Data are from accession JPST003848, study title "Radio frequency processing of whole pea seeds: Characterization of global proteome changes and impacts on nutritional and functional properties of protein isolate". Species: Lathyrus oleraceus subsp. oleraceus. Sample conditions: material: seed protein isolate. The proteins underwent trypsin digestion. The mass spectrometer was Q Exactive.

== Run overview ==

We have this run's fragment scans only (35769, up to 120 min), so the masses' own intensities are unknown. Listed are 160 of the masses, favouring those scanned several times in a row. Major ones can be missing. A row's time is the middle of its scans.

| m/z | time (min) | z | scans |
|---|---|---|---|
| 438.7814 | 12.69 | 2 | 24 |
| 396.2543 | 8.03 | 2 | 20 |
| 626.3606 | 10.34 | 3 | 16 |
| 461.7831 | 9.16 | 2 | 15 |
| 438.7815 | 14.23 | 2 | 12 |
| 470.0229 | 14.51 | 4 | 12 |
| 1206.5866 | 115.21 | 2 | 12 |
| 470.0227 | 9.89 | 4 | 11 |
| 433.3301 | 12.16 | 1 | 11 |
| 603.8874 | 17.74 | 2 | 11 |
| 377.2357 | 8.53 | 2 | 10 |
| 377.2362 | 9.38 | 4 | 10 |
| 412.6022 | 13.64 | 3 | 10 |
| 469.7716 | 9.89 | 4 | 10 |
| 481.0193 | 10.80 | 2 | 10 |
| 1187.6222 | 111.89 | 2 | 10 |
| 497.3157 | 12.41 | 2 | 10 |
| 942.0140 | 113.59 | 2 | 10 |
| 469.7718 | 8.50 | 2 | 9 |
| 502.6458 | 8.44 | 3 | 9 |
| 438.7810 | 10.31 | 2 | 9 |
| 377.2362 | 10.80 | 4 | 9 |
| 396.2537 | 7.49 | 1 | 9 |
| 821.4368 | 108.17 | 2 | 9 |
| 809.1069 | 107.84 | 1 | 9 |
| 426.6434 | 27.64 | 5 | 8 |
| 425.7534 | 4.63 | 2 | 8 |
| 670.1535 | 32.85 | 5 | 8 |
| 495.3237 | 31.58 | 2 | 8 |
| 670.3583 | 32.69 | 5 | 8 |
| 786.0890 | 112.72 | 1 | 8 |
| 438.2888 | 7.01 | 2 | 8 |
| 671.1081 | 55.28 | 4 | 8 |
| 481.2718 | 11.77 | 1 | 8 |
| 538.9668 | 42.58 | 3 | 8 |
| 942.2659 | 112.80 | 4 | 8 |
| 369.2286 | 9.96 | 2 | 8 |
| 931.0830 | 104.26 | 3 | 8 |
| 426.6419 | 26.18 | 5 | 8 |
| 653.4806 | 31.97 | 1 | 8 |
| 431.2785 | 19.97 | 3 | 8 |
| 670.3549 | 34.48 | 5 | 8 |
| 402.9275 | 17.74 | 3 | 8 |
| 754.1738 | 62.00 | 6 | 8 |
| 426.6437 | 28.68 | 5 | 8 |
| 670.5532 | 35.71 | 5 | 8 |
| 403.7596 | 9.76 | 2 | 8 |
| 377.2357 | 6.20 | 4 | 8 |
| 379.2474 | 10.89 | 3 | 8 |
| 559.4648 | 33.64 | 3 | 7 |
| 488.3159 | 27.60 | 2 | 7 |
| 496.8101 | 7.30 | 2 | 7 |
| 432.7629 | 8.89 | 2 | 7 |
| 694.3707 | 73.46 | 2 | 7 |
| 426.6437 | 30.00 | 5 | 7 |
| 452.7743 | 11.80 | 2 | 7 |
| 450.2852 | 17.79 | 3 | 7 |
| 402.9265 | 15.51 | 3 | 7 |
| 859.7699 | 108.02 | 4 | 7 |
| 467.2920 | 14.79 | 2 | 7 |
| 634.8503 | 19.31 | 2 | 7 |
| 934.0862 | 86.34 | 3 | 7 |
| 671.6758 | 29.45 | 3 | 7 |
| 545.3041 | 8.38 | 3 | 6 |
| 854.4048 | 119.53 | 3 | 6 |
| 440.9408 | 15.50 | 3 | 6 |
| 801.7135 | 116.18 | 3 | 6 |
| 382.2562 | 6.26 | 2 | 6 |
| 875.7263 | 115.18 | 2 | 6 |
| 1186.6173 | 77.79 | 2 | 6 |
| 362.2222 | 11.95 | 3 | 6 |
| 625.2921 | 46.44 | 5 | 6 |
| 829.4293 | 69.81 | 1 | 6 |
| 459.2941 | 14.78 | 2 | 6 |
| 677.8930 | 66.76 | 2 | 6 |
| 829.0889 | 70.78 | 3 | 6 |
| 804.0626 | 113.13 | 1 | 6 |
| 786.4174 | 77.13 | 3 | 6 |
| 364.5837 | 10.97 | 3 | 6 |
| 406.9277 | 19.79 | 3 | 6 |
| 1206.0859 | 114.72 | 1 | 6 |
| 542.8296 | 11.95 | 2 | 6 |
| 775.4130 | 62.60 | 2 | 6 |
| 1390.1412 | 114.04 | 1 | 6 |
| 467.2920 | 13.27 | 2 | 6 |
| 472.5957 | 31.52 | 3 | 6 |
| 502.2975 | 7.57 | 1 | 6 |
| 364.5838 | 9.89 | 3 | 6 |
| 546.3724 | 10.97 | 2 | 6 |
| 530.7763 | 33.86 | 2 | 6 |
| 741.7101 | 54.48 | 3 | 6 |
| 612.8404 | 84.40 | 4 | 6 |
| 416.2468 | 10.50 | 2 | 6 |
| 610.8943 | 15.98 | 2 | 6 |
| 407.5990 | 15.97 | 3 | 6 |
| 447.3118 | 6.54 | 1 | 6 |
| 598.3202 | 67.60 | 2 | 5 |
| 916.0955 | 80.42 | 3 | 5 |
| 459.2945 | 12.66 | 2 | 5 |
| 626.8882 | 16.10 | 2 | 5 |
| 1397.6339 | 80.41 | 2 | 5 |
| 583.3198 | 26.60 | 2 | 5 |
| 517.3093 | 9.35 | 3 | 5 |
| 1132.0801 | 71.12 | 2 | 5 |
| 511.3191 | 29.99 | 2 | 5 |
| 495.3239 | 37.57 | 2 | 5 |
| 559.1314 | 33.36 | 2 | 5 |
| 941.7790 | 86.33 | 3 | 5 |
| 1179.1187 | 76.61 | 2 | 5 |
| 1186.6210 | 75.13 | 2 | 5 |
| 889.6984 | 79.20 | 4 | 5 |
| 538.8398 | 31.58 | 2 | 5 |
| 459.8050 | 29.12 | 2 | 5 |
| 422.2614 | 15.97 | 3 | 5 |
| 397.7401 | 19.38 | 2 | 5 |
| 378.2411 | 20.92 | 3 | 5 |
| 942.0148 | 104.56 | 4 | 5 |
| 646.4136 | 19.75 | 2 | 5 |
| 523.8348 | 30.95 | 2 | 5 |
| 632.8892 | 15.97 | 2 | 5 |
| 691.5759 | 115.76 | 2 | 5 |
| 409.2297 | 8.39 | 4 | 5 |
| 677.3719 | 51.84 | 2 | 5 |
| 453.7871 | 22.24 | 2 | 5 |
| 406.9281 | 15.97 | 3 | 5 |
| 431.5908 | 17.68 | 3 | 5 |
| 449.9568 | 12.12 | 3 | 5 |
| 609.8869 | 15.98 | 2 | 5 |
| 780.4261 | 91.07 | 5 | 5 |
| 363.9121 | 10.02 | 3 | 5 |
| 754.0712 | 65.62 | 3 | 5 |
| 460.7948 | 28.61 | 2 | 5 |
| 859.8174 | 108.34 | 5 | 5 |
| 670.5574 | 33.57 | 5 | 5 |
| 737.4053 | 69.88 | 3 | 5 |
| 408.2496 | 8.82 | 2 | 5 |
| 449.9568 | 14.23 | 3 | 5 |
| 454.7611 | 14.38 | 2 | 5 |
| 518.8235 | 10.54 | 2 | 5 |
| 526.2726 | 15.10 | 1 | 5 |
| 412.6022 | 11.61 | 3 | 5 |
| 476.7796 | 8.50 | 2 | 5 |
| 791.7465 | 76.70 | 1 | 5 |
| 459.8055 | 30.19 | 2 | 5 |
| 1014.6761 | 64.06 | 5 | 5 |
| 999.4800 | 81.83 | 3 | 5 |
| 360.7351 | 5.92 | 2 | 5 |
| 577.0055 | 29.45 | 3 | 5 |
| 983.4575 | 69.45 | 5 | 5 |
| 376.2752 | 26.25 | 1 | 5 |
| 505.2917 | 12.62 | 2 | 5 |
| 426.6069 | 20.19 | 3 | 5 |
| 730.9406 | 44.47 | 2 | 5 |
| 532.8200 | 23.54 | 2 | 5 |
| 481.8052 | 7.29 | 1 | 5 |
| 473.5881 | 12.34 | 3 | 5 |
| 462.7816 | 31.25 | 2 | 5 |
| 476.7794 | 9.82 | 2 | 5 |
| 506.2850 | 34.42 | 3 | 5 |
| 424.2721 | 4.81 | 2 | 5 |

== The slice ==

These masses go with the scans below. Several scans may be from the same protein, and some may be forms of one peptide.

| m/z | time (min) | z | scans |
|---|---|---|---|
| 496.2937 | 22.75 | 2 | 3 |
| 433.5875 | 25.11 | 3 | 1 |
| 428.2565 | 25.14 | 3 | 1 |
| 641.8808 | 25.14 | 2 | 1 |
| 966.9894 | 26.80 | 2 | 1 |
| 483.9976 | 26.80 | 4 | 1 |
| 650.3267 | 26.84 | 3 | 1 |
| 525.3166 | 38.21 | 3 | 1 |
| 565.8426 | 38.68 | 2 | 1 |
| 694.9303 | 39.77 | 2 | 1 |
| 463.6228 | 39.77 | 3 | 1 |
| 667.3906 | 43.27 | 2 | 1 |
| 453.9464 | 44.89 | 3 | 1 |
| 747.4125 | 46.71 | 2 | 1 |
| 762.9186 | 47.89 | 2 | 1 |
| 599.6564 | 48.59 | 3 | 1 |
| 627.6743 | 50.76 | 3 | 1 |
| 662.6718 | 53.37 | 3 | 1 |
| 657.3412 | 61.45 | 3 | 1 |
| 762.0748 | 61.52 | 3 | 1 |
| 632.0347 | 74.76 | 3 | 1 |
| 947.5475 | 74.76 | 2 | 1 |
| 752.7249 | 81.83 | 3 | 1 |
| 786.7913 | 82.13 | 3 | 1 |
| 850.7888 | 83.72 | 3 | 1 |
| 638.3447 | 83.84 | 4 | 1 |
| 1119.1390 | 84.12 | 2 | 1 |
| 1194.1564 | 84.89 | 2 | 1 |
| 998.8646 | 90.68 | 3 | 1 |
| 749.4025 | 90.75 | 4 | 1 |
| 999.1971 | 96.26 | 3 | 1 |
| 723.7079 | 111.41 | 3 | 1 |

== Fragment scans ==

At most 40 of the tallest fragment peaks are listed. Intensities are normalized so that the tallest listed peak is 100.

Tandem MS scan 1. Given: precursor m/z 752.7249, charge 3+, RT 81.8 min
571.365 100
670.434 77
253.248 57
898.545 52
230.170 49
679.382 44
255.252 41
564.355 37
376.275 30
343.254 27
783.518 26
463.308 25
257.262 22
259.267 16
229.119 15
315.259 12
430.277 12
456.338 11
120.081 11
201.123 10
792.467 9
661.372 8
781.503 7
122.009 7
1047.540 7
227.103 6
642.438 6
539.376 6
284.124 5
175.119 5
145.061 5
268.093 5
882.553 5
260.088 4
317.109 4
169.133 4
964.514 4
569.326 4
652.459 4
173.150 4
Peaks accounted for:
  376.275 y1
  463.308 y2
  564.355 y3
  679.382 y4
  792.467 y5
  964.514 y7
  343.254 b1
  456.338 b2
  571.365 b3
  670.434 b4
  783.518 b5
  898.545 b6
  1047.540 b7
  661.372 y4-H2O
  315.259 a1
  642.438 a4
  145.061 int. GS
  201.123 int. LD-CO
  229.119 int. LD
  260.088 int. SGD
  317.109 int. GSGD
  230.170 cleaved tag
Peptide call: [+229.1629]-ILDVIDC[+45.9877]TGSGDIDTSK[+229.1629]
P(correct): 90%
Not ruled out: n/a

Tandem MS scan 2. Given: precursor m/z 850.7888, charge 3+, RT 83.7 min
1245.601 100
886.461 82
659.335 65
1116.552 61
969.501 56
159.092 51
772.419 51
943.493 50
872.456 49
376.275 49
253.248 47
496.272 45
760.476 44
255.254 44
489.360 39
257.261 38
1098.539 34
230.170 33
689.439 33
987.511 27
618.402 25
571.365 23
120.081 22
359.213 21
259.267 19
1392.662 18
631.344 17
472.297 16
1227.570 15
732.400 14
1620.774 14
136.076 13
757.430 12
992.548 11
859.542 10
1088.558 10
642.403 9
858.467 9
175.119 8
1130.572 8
Peaks accounted for:
  376.275 y1
  489.360 y2
  618.402 y3
  689.439 y4
  760.476 y5
  859.542 y6
  359.213 b1
  496.272 b2
  659.335 b3
  772.419 b4
  886.461 b5
  987.511 b6
  1116.552 b7
  1245.601 b8
  1392.662 b9
  1620.774 b11
  969.501 b6-H2O
  1098.539 b7-H2O
  631.344 a3
  858.467 a5
  1088.558 a7
  120.081 Imm-F
  136.076 Imm-Y
  230.170 cleaved tag
Peptide call: (tmt)-EHYLNTEEFIDAVAAELK(tmt)
P(correct): 99%
Not ruled out: n/a

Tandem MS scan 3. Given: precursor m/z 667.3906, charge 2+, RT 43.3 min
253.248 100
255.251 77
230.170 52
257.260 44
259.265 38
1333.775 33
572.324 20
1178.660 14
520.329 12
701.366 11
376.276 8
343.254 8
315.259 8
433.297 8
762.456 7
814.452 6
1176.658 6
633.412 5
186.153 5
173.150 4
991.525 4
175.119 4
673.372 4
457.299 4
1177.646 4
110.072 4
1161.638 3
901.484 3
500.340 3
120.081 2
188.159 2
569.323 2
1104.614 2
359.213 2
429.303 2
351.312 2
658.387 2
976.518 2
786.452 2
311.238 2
Peaks accounted for:
  376.276 y1
  433.297 y2
  520.329 y3
  633.412 y4
  762.456 y5
  991.525 y7
  343.254 b1
  457.299 b2
  572.324 b3
  701.366 b4
  814.452 b5
  901.484 b6
  315.259 a1
  429.303 a2
  673.372 a4
  786.452 a5
  658.387 precursor-H2O^2+
  1333.775 precursor
  230.170 cleaved tag
Peptide call: (tmt)-LNDELSGK(tmt)
P(correct): 99%
Not ruled out: n/a

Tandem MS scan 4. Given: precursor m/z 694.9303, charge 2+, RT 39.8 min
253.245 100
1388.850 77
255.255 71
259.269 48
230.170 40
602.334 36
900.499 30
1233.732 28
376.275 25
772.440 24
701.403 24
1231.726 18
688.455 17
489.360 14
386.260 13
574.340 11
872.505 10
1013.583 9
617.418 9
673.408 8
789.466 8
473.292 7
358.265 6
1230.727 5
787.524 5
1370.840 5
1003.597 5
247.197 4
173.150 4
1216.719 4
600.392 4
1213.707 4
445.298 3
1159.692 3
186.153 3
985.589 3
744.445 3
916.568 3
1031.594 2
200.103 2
Peaks accounted for:
  376.275 y1
  489.360 y2
  617.418 y3
  688.455 y4
  787.524 y5
  916.568 y6
  473.292 b2
  602.334 b3
  701.403 b4
  772.440 b5
  900.499 b6
  1013.583 b7
  358.265 y1-H2O
  600.392 y3-NH3
  445.298 a2
  574.340 a3
  673.408 a4
  744.445 a5
  872.505 a6
  985.589 a7
  1388.850 precursor
  230.170 cleaved tag
Peptide call: DK(tmt)EVAQLK(tmt)
P(correct): 95%
Not ruled out: n/a

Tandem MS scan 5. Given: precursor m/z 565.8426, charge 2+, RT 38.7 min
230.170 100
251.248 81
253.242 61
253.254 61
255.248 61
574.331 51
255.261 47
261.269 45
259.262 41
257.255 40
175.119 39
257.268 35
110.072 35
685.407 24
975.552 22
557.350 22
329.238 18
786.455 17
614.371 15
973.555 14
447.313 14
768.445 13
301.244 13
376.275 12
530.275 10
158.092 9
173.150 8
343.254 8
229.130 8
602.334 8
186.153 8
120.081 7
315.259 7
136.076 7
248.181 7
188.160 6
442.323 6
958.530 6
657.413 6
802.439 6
Peaks accounted for:
  175.119 y1
  574.331 y6
  802.439 y8
  329.238 b1
  442.323 b2
  557.350 b3
  614.371 b4
  685.407 b5
  786.455 b6
  158.092 y1-NH3
  229.130 y2-NH3
  768.445 b6-H2O
  301.244 a1
  657.413 a5
  230.170 cleaved tag
Peptide call: (tmt)-VLDGATVAR
P(correct): 99%
Not ruled out: n/a

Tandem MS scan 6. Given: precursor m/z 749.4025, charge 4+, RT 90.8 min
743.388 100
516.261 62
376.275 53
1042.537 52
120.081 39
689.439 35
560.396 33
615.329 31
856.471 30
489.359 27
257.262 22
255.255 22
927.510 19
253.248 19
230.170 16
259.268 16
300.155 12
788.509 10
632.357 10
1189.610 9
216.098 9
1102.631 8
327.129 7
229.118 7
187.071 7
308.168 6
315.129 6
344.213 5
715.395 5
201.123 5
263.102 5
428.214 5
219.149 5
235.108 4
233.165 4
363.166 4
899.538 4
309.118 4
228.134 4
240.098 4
Peaks accounted for:
  376.275 y1
  489.359 y2
  560.396 y3
  689.439 y4
  788.509 y5
  1102.631 y8
  344.213 b1
  516.261 b3
  615.329 b4
  743.388 b5
  856.471 b6
  927.510 b7
  1042.537 b8
  1189.610 b9
  899.538 y6-NH3
  715.395 a5
  187.071 int. AD
  201.123 int. VE-CO
  216.098 int. SQ
  228.134 int. VQ
  229.118 int. VE
  235.108 int. DF-CO
  263.102 int. DF
  300.155 int. LAD
  315.129 int. GEQ
  363.166 int. SQF
  428.214 int. QLAD
  120.081 Imm-F
  230.170 cleaved tag
Peptide call: (tmt)-NGDVQLADFVESQFLGEQVEAIK(tmt)
P(correct): 99%
Not ruled out: n/a

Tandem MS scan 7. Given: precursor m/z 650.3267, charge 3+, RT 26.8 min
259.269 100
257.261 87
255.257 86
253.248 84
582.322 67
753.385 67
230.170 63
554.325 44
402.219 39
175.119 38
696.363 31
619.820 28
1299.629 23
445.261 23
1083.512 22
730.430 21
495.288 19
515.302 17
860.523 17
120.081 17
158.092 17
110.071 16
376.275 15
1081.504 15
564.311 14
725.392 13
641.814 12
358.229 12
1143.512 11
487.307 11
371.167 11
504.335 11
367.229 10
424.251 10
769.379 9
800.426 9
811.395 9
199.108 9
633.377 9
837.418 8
Peaks accounted for: -
Peptide call: unknown

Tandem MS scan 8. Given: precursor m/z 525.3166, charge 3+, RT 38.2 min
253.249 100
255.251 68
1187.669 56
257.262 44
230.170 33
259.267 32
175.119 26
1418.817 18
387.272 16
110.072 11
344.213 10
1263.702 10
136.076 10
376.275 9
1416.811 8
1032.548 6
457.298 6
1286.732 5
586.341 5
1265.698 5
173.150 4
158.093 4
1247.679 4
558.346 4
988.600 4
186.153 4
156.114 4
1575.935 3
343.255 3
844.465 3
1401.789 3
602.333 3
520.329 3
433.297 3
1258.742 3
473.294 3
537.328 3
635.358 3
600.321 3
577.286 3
Peaks accounted for:
  175.119 y1
  387.272 y3
  988.600 y6
  344.213 b1
  457.298 b2
  586.341 b3
  1187.669 b6
  1286.732 b7
  158.093 y1-NH3
  635.358 b7-NH3^2+
  558.346 a3
  1258.742 a7
  602.333 int. EK(tmt)D
  230.170 cleaved tag
Peptide call: (tmt)-NLEEK(tmt)DVIR
P(correct): 99%
Not ruled out: n/a

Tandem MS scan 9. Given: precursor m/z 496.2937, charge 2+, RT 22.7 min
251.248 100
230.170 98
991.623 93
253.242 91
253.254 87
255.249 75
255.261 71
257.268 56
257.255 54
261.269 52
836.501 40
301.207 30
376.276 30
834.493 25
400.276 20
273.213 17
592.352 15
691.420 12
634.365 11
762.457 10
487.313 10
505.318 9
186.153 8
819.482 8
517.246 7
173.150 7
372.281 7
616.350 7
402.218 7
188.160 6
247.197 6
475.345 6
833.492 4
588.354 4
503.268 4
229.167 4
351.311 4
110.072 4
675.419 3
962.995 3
Peaks accounted for: -
Peptide call: no reliable match

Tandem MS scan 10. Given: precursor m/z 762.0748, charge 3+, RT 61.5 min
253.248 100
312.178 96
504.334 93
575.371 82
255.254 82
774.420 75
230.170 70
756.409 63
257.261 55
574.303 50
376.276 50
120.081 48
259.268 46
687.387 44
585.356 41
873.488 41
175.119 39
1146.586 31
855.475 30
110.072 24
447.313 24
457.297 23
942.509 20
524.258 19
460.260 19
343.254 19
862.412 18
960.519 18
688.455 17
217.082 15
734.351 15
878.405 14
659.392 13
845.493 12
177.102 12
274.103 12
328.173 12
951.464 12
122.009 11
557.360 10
Peaks accounted for:
  376.276 y1
  447.313 y2
  504.334 y3
  575.371 y4
  688.455 y5
  460.260 b2
  574.303 b3
  687.387 b4
  774.420 b5
  873.488 b6
  960.519 b7
  1146.586 b9
  557.360 y4-H2O
  855.475 b6-H2O
  942.509 b7-H2O
  659.392 a4
  845.493 a6
  217.082 int. SE
  274.103 int. SEG
  120.081 Imm-F
  230.170 cleaved tag
Peptide call: (tmt)-TENLSVSEGFDSTLAGAK(tmt)
P(correct): 99%
Not ruled out: n/a

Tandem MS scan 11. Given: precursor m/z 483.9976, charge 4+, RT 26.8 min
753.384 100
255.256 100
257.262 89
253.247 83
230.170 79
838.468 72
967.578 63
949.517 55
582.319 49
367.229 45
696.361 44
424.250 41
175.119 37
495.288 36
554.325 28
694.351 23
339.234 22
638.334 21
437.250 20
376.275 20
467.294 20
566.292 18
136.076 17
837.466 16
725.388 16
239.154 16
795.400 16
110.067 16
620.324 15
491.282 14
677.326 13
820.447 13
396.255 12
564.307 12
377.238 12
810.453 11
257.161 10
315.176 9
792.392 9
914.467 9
Peaks accounted for:
  175.119 y1
  437.250 y3
  566.292 y4
  694.351 y5
  795.400 y6
  367.229 b1
  424.250 b2
  495.288 b3
  582.319 b4
  696.361 b6
  753.384 b7
  620.324 b12^2+
  257.161 y2-NH3
  677.326 y5-NH3
  564.307 b4-H2O
  339.234 a1
  396.255 a2
  467.294 a3
  554.325 a4
  725.388 a7
  136.076 Imm-Y
  230.170 cleaved tag
Peptide call: (tmt)-HGASGGGIGNTTQEYVR
P(correct): 99%
Not ruled out: n/a

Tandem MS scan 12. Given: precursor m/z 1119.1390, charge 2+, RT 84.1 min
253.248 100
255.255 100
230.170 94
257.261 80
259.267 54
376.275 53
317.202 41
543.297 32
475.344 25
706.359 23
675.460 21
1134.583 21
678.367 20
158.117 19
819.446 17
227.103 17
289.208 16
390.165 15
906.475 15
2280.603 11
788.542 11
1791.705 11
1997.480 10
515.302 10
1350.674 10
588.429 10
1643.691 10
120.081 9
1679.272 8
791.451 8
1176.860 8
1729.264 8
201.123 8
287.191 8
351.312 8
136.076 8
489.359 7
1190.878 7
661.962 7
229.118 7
Peaks accounted for:
  376.275 y1
  475.344 y2
  588.429 y3
  675.460 y4
  788.542 y5
  317.202 b1
  543.297 b3
  706.359 b4
  819.446 b5
  906.475 b6
  1134.583 b8
  289.208 a1
  515.302 a3
  678.367 a4
  791.451 a5
  390.165 int. PEY
  136.076 Imm-Y
  230.170 cleaved tag
Peptide call: (tmt)-SPEYLSLN(deam)ESVISLVK(tmt)
P(correct): 90%
Not ruled out: n/a

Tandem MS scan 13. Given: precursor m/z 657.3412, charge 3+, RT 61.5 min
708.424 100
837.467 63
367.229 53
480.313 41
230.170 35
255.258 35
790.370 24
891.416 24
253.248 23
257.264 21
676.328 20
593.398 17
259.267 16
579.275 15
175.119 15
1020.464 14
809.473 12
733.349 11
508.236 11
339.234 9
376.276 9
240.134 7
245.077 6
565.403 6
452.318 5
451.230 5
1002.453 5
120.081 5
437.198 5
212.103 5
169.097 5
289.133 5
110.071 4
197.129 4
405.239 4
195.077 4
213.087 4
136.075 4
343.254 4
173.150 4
Peaks accounted for:
  175.119 y1
  437.198 y3
  508.236 y4
  579.275 y5
  676.328 y6
  733.349 y7
  790.370 y8
  891.416 y9
  1020.464 y10
  367.229 b1
  480.313 b2
  593.398 b3
  708.424 b4
  837.467 b5
  289.133 y2-NH3
  1002.453 y10-H2O
  339.234 a1
  452.318 a2
  565.403 a3
  809.473 a5
  169.097 int. PA
  212.103 int. GGP
  240.134 int. PAA
  245.077 int. DE
  110.071 Imm-H
  230.170 cleaved tag
Peptide call: (tmt)-HILDEIETGGPAAMMR
P(correct): 99%
Not ruled out: n/a

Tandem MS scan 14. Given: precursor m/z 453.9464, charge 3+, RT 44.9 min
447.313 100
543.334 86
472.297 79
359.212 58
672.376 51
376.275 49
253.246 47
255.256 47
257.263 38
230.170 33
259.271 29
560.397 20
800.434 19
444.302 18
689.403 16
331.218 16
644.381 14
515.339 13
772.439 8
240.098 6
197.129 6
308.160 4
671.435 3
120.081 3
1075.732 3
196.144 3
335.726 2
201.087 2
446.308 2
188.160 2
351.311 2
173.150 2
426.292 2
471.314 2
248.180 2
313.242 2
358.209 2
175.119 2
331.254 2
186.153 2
Peaks accounted for:
  376.275 y1
  447.313 y2
  560.397 y3
  359.212 b1
  472.297 b2
  543.334 b3
  672.376 b4
  800.434 b5
  671.435 y4-NH3
  331.218 a1
  444.302 a2
  515.339 a3
  644.381 a4
  772.439 a5
  201.087 int. AE
  230.170 cleaved tag
Peptide call: (tmt)-ELAEQIAK(tmt)
P(correct): 99%
Not ruled out: n/a

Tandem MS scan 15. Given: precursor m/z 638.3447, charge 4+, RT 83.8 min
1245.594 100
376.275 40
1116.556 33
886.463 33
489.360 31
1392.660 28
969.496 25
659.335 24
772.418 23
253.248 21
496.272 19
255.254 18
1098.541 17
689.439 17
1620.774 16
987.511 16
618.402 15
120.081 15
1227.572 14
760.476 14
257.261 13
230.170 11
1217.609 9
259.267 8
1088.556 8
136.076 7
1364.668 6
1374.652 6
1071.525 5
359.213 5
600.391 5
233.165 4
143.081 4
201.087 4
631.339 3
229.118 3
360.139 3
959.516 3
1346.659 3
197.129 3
The same neutral mass as scan 2, in a different charge state and at about the same time. Shared peaks include scan 2's b8, b9, b11, y1, y2, y3, y4 and y5.
Peaks accounted for:
  376.275 y1
  489.360 y2
  618.402 y3
  689.439 y4
  760.476 y5
  359.213 b1
  496.272 b2
  659.335 b3
  772.418 b4
  886.463 b5
  987.511 b6
  1116.556 b7
  1245.594 b8
  1392.660 b9
  1620.774 b11
  600.391 y3-H2O
  969.496 b6-H2O
  1098.541 b7-H2O
  1374.652 b9-H2O
  631.339 a3
  959.516 a6
  1088.556 a7
  1364.668 a9
  143.081 int. AA
  201.087 int. AE
  229.118 int. ID
  360.139 int. TEE
  120.081 Imm-F
  136.076 Imm-Y
  230.170 cleaved tag
Peptide call: (tmt)-EHYLNTEEFIDAVAAELK(tmt)
P(correct): 99%
Not ruled out: n/a

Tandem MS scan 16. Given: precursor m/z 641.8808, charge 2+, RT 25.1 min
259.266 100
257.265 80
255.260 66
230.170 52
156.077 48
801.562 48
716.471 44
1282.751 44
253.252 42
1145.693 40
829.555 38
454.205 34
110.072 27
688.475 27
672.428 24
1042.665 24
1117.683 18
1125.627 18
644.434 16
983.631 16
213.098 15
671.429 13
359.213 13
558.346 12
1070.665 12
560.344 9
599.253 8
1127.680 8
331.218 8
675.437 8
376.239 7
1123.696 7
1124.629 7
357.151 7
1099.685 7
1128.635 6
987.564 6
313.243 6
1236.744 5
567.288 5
Peaks accounted for:
  156.077 y1
  213.098 y2
  357.151 y4
  454.205 y5
  567.288 y6
  359.213 b1
  716.471 b2
  829.555 b3
  983.631 b5
  1070.665 b6
  1127.680 b7
  331.218 a1
  688.475 a2
  801.562 a3
  1042.665 a6
  1099.685 a7
  1282.751 precursor
  110.072 Imm-H
  230.170 cleaved tag
Peptide call: (tmt)-EK(tmt)LPGSGH
P(correct): 99%
Not ruled out: n/a

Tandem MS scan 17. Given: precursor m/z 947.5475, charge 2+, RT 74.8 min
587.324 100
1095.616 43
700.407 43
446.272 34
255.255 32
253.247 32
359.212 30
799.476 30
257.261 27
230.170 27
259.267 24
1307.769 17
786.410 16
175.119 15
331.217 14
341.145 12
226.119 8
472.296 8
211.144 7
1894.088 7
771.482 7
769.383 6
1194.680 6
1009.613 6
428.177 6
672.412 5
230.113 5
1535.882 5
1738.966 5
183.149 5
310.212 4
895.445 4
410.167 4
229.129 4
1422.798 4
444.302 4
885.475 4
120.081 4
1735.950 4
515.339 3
Peaks accounted for:
  175.119 y1
  446.272 y4
  786.410 y7
  885.475 y8
  1095.616 y10
  1194.680 y11
  1307.769 y12
  1422.798 y13
  359.212 b1
  472.296 b2
  587.324 b3
  700.407 b4
  799.476 b5
  1009.613 b7
  229.129 y2-NH3
  769.383 y7-NH3
  331.217 a1
  444.302 a2
  672.412 a4
  771.482 a5
  1894.088 precursor
  183.149 int. PI-CO
  211.144 int. PI
  226.119 int. PQ
  310.212 int. LVP
  341.145 int. PQD
  428.177 int. PQDS
  230.170 cleaved tag
Peptide call: (tmt)-ELDLVPIVPQDSIAR
P(correct): 99%
Not ruled out: n/a

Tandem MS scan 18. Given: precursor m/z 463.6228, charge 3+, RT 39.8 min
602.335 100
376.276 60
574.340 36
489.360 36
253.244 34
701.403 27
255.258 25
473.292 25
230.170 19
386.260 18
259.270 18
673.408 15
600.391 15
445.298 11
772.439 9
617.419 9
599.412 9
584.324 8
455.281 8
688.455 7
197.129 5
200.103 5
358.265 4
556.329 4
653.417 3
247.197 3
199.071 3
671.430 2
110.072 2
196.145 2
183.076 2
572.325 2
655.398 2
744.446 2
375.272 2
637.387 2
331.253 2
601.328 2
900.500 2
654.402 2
Same neutral mass as scan 4, in a different charge state and at about the same time. The peaks in common include scan 4's b3, b4, b5, b6, y1, y2, y3 and y4.
Peaks accounted for:
  376.276 y1
  489.360 y2
  617.419 y3
  688.455 y4
  473.292 b2
  602.335 b3
  701.403 b4
  772.439 b5
  900.500 b6
  358.265 y1-H2O
  599.412 y3-H2O
  600.391 y3-NH3
  671.430 y4-NH3
  455.281 b2-H2O
  584.324 b3-H2O
  445.298 a2
  574.340 a3
  673.408 a4
  744.446 a5
  200.103 int. AQ
  230.170 cleaved tag
Peptide call: DK(tmt)EVAQLK(tmt)
P(correct): 99%
Not ruled out: n/a

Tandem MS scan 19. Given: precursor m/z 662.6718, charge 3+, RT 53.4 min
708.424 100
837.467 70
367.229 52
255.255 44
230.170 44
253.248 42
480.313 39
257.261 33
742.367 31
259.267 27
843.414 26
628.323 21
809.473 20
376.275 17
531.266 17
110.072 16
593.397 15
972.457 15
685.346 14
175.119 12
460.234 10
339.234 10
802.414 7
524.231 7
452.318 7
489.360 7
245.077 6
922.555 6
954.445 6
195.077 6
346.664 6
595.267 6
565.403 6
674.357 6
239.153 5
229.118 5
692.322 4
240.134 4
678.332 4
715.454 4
Compared with scan 13, the neutral mass is about 15.99 Da heavier. Shared peaks include that scan's b1, b2, b3, b4, b5 and y1. Moved by the same mass: scan 13's y4 to 524.231, y5 to 595.267, y6 to 692.322.
Peaks accounted for:
  175.119 y1
  524.231 y4
  595.267 y5
  692.322 y6
  346.664 y6^2+
  367.229 b1
  480.313 b2
  593.397 b3
  708.424 b4
  837.467 b5
  460.234 y4-CH4SO
  628.323 y6-CH4SO
  685.346 y7-CH4SO
  742.367 y8-CH4SO
  843.414 y9-CH4SO
  972.457 y10-CH4SO
  339.234 a1
  452.318 a2
  565.403 a3
  809.473 a5
  229.118 int. LD
  240.134 int. PAA
  245.077 int. DE
  110.072 Imm-H
  230.170 cleaved tag
Peptide call: (tmt)-HILDEIETGGPAAMM(ox)R
P(correct): 60%
Not ruled out: (tmt)-HILDEIETGGPAAM(ox)MR (confidence 40%)

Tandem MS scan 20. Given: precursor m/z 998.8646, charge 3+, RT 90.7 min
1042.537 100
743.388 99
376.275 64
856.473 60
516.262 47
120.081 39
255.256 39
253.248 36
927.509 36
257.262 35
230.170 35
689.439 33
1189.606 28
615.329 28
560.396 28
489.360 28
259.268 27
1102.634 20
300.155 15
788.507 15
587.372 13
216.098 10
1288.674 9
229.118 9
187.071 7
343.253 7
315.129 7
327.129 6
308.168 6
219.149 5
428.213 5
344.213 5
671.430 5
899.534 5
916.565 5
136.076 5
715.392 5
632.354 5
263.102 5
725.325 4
Same neutral mass as scan 6, at another charge and at about the same time. Shared peaks include that scan's b8, b9, y1, y2, y3, y4, y5 and y8.
Peaks accounted for:
  376.275 y1
  489.360 y2
  560.396 y3
  689.439 y4
  788.507 y5
  916.565 y6
  1102.634 y8
  344.213 b1
  516.262 b3
  615.329 b4
  743.388 b5
  856.473 b6
  927.509 b7
  1042.537 b8
  1189.606 b9
  1288.674 b10
  671.430 y4-H2O
  899.534 y6-NH3
  715.392 a5
  187.071 int. AD
  216.098 int. SQ
  229.118 int. VE
  263.102 int. DF
  300.155 int. LAD
  315.129 int. GEQ
  428.213 int. QLAD
  120.081 Imm-F
  230.170 cleaved tag
Peptide call: (tmt)-NGDVQLADFVESQFLGEQVEAIK(tmt)
P(correct): 99%
Not ruled out: n/a

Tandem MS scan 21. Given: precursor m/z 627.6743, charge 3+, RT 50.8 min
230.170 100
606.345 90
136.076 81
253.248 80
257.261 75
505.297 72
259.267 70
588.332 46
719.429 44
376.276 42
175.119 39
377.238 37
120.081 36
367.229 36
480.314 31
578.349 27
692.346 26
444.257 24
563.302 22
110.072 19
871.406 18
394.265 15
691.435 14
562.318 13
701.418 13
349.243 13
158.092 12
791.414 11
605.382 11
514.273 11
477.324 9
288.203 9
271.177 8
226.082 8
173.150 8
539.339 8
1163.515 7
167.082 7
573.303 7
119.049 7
Peaks accounted for:
  175.119 y1
  444.257 y4
  573.303 y5
  367.229 b1
  480.314 b2
  158.092 y1-NH3
  692.346 y13-H2O^2+
  110.072 Imm-H
  120.081 Imm-F
  230.170 cleaved tag
Peptide call: (tmt)-HIPTTLDGPFEPATR
P(correct): 90%
Not ruled out: n/a

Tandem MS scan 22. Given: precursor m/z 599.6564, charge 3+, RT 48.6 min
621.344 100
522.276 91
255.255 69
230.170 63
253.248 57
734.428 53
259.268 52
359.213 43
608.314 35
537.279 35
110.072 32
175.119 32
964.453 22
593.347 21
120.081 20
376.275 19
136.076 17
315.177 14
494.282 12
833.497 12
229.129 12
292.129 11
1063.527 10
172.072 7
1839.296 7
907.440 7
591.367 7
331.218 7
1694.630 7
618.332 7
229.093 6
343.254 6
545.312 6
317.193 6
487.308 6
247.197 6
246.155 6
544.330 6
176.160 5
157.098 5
Peaks accounted for:
  175.119 y1
  246.155 y2
  317.193 y3
  537.279 y5
  608.314 y6
  907.440 y10
  964.453 y11
  1063.527 y12
  359.213 b1
  522.276 b2
  621.344 b3
  734.428 b4
  833.497 b5
  229.129 y2-NH3
  331.218 a1
  494.282 a2
  593.347 a3
  157.098 int. VG
  172.072 int. GN
  229.093 int. GGN
  292.129 int. AGY
  136.076 Imm-Y
  230.170 cleaved tag
Peptide call: (tmt)-EYVIVGGGNAAGYAAR
P(correct): 99%
Not ruled out: n/a

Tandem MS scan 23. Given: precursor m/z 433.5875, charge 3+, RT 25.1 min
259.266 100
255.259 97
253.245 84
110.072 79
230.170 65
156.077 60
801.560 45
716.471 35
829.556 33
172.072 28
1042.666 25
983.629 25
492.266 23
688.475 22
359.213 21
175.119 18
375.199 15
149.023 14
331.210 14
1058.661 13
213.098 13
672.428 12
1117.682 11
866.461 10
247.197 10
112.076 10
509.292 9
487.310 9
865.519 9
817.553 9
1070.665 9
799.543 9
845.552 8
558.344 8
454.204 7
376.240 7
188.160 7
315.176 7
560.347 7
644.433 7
Peaks accounted for:
  156.077 y1
  213.098 y2
  359.213 b1
  716.471 b2
  829.556 b3
  688.475 a2
  801.560 a3
  110.072 Imm-H
  230.170 cleaved tag
Peptide call: (tmt)-EK(tmt)LP(ox)GSGH
P(correct): 40%
Not ruled out: anything else (confidence 60%)

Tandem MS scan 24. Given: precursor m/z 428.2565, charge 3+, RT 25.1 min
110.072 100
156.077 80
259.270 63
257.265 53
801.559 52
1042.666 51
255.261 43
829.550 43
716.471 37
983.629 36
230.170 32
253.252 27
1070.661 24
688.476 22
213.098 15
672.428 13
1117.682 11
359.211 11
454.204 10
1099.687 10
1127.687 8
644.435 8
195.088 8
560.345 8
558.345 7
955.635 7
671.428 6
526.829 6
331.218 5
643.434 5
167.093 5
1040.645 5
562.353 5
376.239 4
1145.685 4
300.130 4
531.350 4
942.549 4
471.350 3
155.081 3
The same neutral mass as scan 16, at another charge and at about the same time. Shared peaks include scan 16's b2, b3, b5, b6, b7, y1, y2 and y5.
Peaks accounted for:
  156.077 y1
  213.098 y2
  300.130 y3
  454.204 y5
  359.211 b1
  716.471 b2
  829.550 b3
  983.629 b5
  1070.661 b6
  1127.687 b7
  195.088 y2-H2O
  526.829 b6-H2O^2+
  331.218 a1
  688.476 a2
  801.559 a3
  955.635 a5
  1042.666 a6
  1099.687 a7
  155.081 int. PG
  471.350 int. K(tmt)L
  110.072 Imm-H
  230.170 cleaved tag
Peptide call: (tmt)-EK(tmt)LPGSGH
P(correct): 99%
Not ruled out: n/a

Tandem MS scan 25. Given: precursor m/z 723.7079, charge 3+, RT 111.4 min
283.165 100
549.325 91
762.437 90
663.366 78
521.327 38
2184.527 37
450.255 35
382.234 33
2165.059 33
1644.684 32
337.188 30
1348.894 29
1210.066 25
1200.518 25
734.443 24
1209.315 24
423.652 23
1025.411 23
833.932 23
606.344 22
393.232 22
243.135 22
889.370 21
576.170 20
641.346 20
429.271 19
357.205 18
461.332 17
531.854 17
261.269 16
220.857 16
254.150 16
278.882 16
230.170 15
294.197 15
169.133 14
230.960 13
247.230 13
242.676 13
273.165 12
Peaks accounted for:
  393.232 b1
  450.255 b2
  549.325 b3
  606.344 b4
  663.366 b5
  762.437 b6
  521.327 a3
  734.443 a6
  230.170 cleaved tag
Peptide call: [+229.1629]-YGVGGVC[+45.9877]NGGGGASALVLELV via the M+2 peak
P(correct): 45%
Not ruled out: [+229.1629]-YGVGGVC[+45.9877]N[+0.9840]GGGGASALVLELV via the M+1 peak (confidence 40%); anything else (confidence 15%)

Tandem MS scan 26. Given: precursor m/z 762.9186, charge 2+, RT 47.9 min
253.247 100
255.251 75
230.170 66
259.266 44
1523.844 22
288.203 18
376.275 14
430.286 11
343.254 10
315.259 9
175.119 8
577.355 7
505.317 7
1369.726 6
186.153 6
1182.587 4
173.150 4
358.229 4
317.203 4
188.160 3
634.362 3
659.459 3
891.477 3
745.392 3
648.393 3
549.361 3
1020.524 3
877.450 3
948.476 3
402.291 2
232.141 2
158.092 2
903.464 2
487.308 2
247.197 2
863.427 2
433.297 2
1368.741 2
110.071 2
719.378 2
Peaks accounted for:
  376.275 y1
  505.317 y2
  634.362 y3
  877.450 y5
  948.476 y6
  1182.587 y8
  343.254 b1
  430.286 b2
  577.355 b3
  648.393 b4
  891.477 b6
  1020.524 b7
  487.308 y2-H2O
  745.392 y4-NH3
  315.259 a1
  402.291 a2
  549.361 a3
  230.170 cleaved tag
Peptide call: (tmt)-LSFADQEEK(tmt)
P(correct): 99%
Not ruled out: n/a

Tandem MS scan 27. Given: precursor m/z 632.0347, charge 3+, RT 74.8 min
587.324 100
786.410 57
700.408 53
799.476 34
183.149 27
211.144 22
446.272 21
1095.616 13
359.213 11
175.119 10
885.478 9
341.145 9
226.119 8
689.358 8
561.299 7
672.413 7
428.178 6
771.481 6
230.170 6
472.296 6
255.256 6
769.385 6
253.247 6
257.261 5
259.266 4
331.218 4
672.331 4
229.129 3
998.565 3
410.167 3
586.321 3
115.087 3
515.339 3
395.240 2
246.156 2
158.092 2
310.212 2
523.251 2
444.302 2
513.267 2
Same neutral mass as scan 17, at another charge and at about the same time. The peaks in common include that scan's b3, b4, b5, y1, y4, y7, y8 and y10.
Peaks accounted for:
  175.119 y1
  246.156 y2
  446.272 y4
  561.299 y5
  689.358 y6
  786.410 y7
  885.478 y8
  998.565 y9
  1095.616 y10
  359.213 b1
  472.296 b2
  587.324 b3
  700.408 b4
  799.476 b5
  158.092 y1-NH3
  229.129 y2-NH3
  672.331 y6-NH3
  769.385 y7-NH3
  331.218 a1
  444.302 a2
  672.413 a4
  771.481 a5
  183.149 int. PI-CO
  211.144 int. PI
  226.119 int. PQ
  310.212 int. LVP
  341.145 int. PQD
  428.178 int. PQDS
  230.170 cleaved tag
Peptide call: (tmt)-ELDLVPIVPQDSIAR
P(correct): 99%
Not ruled out: n/a

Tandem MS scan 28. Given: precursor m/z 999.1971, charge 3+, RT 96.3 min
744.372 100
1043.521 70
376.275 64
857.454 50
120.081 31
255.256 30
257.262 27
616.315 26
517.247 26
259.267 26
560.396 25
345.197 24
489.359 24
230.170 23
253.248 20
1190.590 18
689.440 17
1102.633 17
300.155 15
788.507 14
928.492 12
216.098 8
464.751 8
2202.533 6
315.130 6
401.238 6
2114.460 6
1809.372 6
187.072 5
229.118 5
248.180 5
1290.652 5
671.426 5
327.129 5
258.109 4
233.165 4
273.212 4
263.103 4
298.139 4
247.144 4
Against scan 6, this peptide measures about 0.99 Da heavier. Recurring here: that scan's y1, y2, y3, y4, y5 and y8. Shifted by that mass: scan 6's b1 to 345.197, b3 to 517.247, b4 to 616.315, b5 to 744.372, b6 to 857.454.
Peaks accounted for:
  376.275 y1
  489.359 y2
  560.396 y3
  689.440 y4
  788.507 y5
  1102.633 y8
  345.197 b1
  517.247 b3
  616.315 b4
  744.372 b5
  857.454 b6
  928.492 b7
  1043.521 b8
  1190.590 b9
  671.426 y4-H2O
  187.072 int. AD
  216.098 int. SQ
  229.118 int. VE
  247.144 int. FV
  258.109 int. EQ
  263.103 int. DF
  300.155 int. LAD
  315.130 int. GEQ
  120.081 Imm-F
  230.170 cleaved tag
Peptide call: (tmt)-N(deam)GDVQLADFVESQFLGEQVEAIK(tmt)
P(correct): 98%
Not ruled out: n/a

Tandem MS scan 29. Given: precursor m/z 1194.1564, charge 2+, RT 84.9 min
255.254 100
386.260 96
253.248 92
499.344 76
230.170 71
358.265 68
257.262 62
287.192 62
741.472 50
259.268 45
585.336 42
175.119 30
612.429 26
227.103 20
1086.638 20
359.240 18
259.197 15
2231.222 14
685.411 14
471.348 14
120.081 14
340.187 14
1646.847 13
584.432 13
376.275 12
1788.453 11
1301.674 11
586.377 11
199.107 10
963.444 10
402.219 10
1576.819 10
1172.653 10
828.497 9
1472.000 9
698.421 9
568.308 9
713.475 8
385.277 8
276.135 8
Peaks accounted for:
  175.119 y1
  359.240 y3
  585.336 y5
  698.421 y6
  1086.638 y9
  1646.847 y15
  287.192 b1
  386.260 b2
  499.344 b3
  612.429 b4
  741.472 b5
  828.497 b6
  1301.674 b11
  1576.819 b13
  568.308 y5-NH3
  259.197 a1
  358.265 a2
  471.348 a3
  584.432 a4
  713.475 a5
  199.107 int. PE-CO
  227.103 int. PE
  276.135 int. FQ
  340.187 int. LPE
  120.081 Imm-F
  230.170 cleaved tag
Peptide call: (tmt)-GVLLESGSAEEFQLLPELAR
P(correct): 99%
Not ruled out: n/a

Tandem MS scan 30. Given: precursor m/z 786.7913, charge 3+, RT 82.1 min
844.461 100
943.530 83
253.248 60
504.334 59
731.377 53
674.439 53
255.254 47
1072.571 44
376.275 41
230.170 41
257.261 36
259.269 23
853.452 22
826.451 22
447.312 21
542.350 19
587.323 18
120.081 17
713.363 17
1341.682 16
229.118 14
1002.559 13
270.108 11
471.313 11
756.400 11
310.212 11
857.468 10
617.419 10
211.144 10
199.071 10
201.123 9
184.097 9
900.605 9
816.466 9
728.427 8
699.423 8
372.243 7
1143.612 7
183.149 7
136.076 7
Peaks accounted for:
  376.275 y1
  447.312 y2
  504.334 y3
  617.419 y4
  674.439 y5
  900.605 y7
  587.323 b3
  731.377 b5
  844.461 b6
  943.530 b7
  1072.571 b8
  1143.612 b9
  542.350 y9-NH3^2+
  713.363 b5-H2O
  826.451 b6-H2O
  1341.682 b11-H2O
  816.466 a6
  201.123 int. SI
  229.118 int. VE
  230.170 cleaved tag
Peptide call: (tmt)-LEDGSIVEADTVIIGIGAK(tmt)
P(correct): 99%
Not ruled out: n/a

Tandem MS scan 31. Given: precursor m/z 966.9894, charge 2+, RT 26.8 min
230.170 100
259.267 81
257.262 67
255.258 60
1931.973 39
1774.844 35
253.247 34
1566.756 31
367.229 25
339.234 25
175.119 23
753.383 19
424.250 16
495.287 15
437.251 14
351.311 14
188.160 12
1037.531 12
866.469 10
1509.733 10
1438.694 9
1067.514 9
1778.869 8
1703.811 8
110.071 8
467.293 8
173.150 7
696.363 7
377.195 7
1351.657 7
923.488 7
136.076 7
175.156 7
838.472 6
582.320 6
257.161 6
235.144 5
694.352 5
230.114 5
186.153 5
Same neutral mass as scan 11, in a different charge state and at about the same time. Shared peaks include that scan's b2, b3, b4, b6, b7, y1, y3 and y5.
Peaks accounted for:
  175.119 y1
  437.251 y3
  694.352 y5
  1067.514 y9
  1351.657 y13
  1438.694 y14
  1509.733 y15
  1566.756 y16
  367.229 b1
  424.250 b2
  495.287 b3
  582.320 b4
  696.363 b6
  753.383 b7
  866.469 b8
  923.488 b9
  1037.531 b10
  257.161 y2-NH3
  339.234 a1
  467.293 a3
  838.472 a8
  110.071 Imm-H
  136.076 Imm-Y
  230.170 cleaved tag
Peptide call: (tmt)-HGASGGGIGNTTQEYVR
P(correct): 99%
Not ruled out: n/a

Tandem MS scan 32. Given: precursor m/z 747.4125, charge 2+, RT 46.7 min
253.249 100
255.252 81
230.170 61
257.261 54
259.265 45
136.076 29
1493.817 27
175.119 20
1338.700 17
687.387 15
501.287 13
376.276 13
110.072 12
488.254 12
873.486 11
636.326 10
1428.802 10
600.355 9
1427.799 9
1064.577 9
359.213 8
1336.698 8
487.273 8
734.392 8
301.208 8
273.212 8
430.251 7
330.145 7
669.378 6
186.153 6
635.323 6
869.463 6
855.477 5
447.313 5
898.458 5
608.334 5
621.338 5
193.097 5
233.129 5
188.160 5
Peaks accounted for:
  175.119 y1
  621.338 y5
  1064.577 y10
  301.208 b1
  430.251 b2
  487.273 b3
  600.355 b4
  687.387 b5
  873.486 b7
  669.378 b5-H2O
  855.477 b7-H2O
  273.212 a1
  1493.817 precursor
  136.076 Imm-Y
  230.170 cleaved tag
Peptide call: (tmt)-AEGISVSPYSVR
P(correct): 99%
Not ruled out: n/a

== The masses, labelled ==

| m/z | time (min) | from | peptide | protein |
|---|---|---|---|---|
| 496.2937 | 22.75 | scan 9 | unknown | - |
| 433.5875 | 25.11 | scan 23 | (tmt)-EK(tmt)LP(ox)GSGH (only a guess) | Dehydrin (A0A9D4YMF5), if the peptide is right |
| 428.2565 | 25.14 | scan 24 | (tmt)-EK(tmt)LPGSGH | Dehydrin (A0A9D4YMF5) |
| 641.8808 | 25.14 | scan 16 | (tmt)-EK(tmt)LPGSGH | Dehydrin (A0A9D4YMF5) |
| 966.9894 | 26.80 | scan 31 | (tmt)-HGASGGGIGNTTQEYVR | Dehydrin (A0A9D4YMF5) |
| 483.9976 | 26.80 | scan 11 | (tmt)-HGASGGGIGNTTQEYVR | Dehydrin (A0A9D4YMF5) |
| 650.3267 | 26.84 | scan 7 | unknown | - |
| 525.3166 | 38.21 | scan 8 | (tmt)-NLEEK(tmt)DVIR | tripeptidyl-peptidase II (A0A9D5BIU3) |
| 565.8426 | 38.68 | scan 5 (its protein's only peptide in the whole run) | (tmt)-VLDGATVAR | Dihydrolipoamide acetyltransferase component of pyruvate dehydrogenase complex (A0A9D4X8X3) (rests on one peptide) |
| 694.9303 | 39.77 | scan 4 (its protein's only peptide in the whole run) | DK(tmt)EVAQLK(tmt) | indole-3-glycerol-phosphate synthase (A0A9D5B8N4) (rests on one peptide) |
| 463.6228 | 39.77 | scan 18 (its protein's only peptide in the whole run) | DK(tmt)EVAQLK(tmt) | indole-3-glycerol-phosphate synthase (A0A9D5B8N4) (rests on one peptide) |
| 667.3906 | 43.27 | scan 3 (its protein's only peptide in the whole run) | (tmt)-LNDELSGK(tmt) | tRNA-binding domain-containing protein (A0A9D4WPD3) (rests on one peptide) |
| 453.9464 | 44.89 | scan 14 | (tmt)-ELAEQIAK(tmt) | STI1/HOP DP domain-containing protein (A0A9D4X3A9) |
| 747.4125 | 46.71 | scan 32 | (tmt)-AEGISVSPYSVR | tripeptidyl-peptidase II (A0A9D5BIU3) |
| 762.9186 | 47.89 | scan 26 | (tmt)-LSFADQEEK(tmt) | tripeptidyl-peptidase II (A0A9D5BIU3) |
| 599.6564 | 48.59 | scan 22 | (tmt)-EYVIVGGGNAAGYAAR | monodehydroascorbate reductase (NADH) (A0A9D4ZSE2) |
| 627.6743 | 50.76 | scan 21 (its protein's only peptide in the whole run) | (tmt)-HIPTTLDGPFEPATR | Purple acid phosphatase (A0A9D5GVQ9) (rests on one peptide) |
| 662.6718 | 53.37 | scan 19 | (tmt)-HILDEIETGGPAAMM(ox)R (site uncertain) | STI1/HOP DP domain-containing protein (A0A9D4X3A9) |
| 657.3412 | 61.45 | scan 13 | (tmt)-HILDEIETGGPAAMMR | STI1/HOP DP domain-containing protein (A0A9D4X3A9) |
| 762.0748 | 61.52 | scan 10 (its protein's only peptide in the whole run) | (tmt)-TENLSVSEGFDSTLAGAK(tmt) | Eukaryotic translation initiation factor 2 subunit beta (A0A9D4WTU4) (rests on one peptide) |
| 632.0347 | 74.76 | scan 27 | (tmt)-ELDLVPIVPQDSIAR | Ferritin (A0A9D4YB96) |
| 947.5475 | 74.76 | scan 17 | (tmt)-ELDLVPIVPQDSIAR | Ferritin (A0A9D4YB96) |
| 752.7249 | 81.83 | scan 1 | [+229.1629]-ILDVIDC[+45.9877]TGSGDIDTSK[+229.1629] | tripeptidyl-peptidase II (A0A9D5BIU3) |
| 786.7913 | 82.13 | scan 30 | (tmt)-LEDGSIVEADTVIIGIGAK(tmt) | monodehydroascorbate reductase (NADH) (A0A9D4ZSE2) |
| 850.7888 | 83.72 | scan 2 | (tmt)-EHYLNTEEFIDAVAAELK(tmt) | Isocitrate dehydrogenase [NADP] (A0A9D4YBP9) |
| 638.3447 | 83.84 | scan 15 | (tmt)-EHYLNTEEFIDAVAAELK(tmt) | Isocitrate dehydrogenase [NADP] (A0A9D4YBP9) |
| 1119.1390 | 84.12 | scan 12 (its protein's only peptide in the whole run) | (tmt)-SPEYLSLN(deam)ESVISLVK(tmt) | Protein DJ-1 D (A0A9D4WV12) (rests on one peptide) |
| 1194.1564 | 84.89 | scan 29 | (tmt)-GVLLESGSAEEFQLLPELAR | monodehydroascorbate reductase (NADH) (A0A9D4ZSE2) |
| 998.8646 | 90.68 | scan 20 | (tmt)-NGDVQLADFVESQFLGEQVEAIK(tmt) | Ferritin (A0A9D4YB96) |
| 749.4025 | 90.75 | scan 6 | (tmt)-NGDVQLADFVESQFLGEQVEAIK(tmt) | Ferritin (A0A9D4YB96) |
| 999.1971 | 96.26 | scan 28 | (tmt)-N(deam)GDVQLADFVESQFLGEQVEAIK(tmt) | Ferritin (A0A9D4YB96) |
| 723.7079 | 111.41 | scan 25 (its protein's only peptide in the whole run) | [+229.1629]-YGVGGVC[+45.9877]NGGGGASALVLELV via the M+2 peak (uncertain) | Aspartate transaminase aat1 (A0A9D4Y404) (rests on one peptide) |

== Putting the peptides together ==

- Scans 1, 8, 26 and 32: 4 peptides of tripeptidyl-peptidase II (KIW84_012936, A0A9D5BIU3). These scans cover residues 112-128, 524-535, 979-987 and 1046-1054 of its 1338 residues.
- Scans 6, 17, 20, 27 and 28: 2 peptides of Ferritin (KIW84_021040, A0A9D4YB96). These scans cover residues 101-115 and 234-256 of its 289 residues.
- Scans 11, 16, 24 and 31: 2 peptides of Dehydrin (KIW84_011009, A0A9D4YMF5). These scans cover residues 266-282 and 317-324 of its 324 residues. Scan 23 may belong here too.
- Scans 13, 14 and 19: 2 peptides of STI1/HOP DP domain-containing protein (KIW84_056463, A0A9D4X3A9). These scans cover residues 66-73 and 165-180 of its 347 residues.
- Scans 22, 29 and 30: 3 peptides of monodehydroascorbate reductase (NADH) (KIW84_070820, A0A9D4ZSE2). These scans cover residues 56-71, 293-311 and 441-460 of its 491 residues.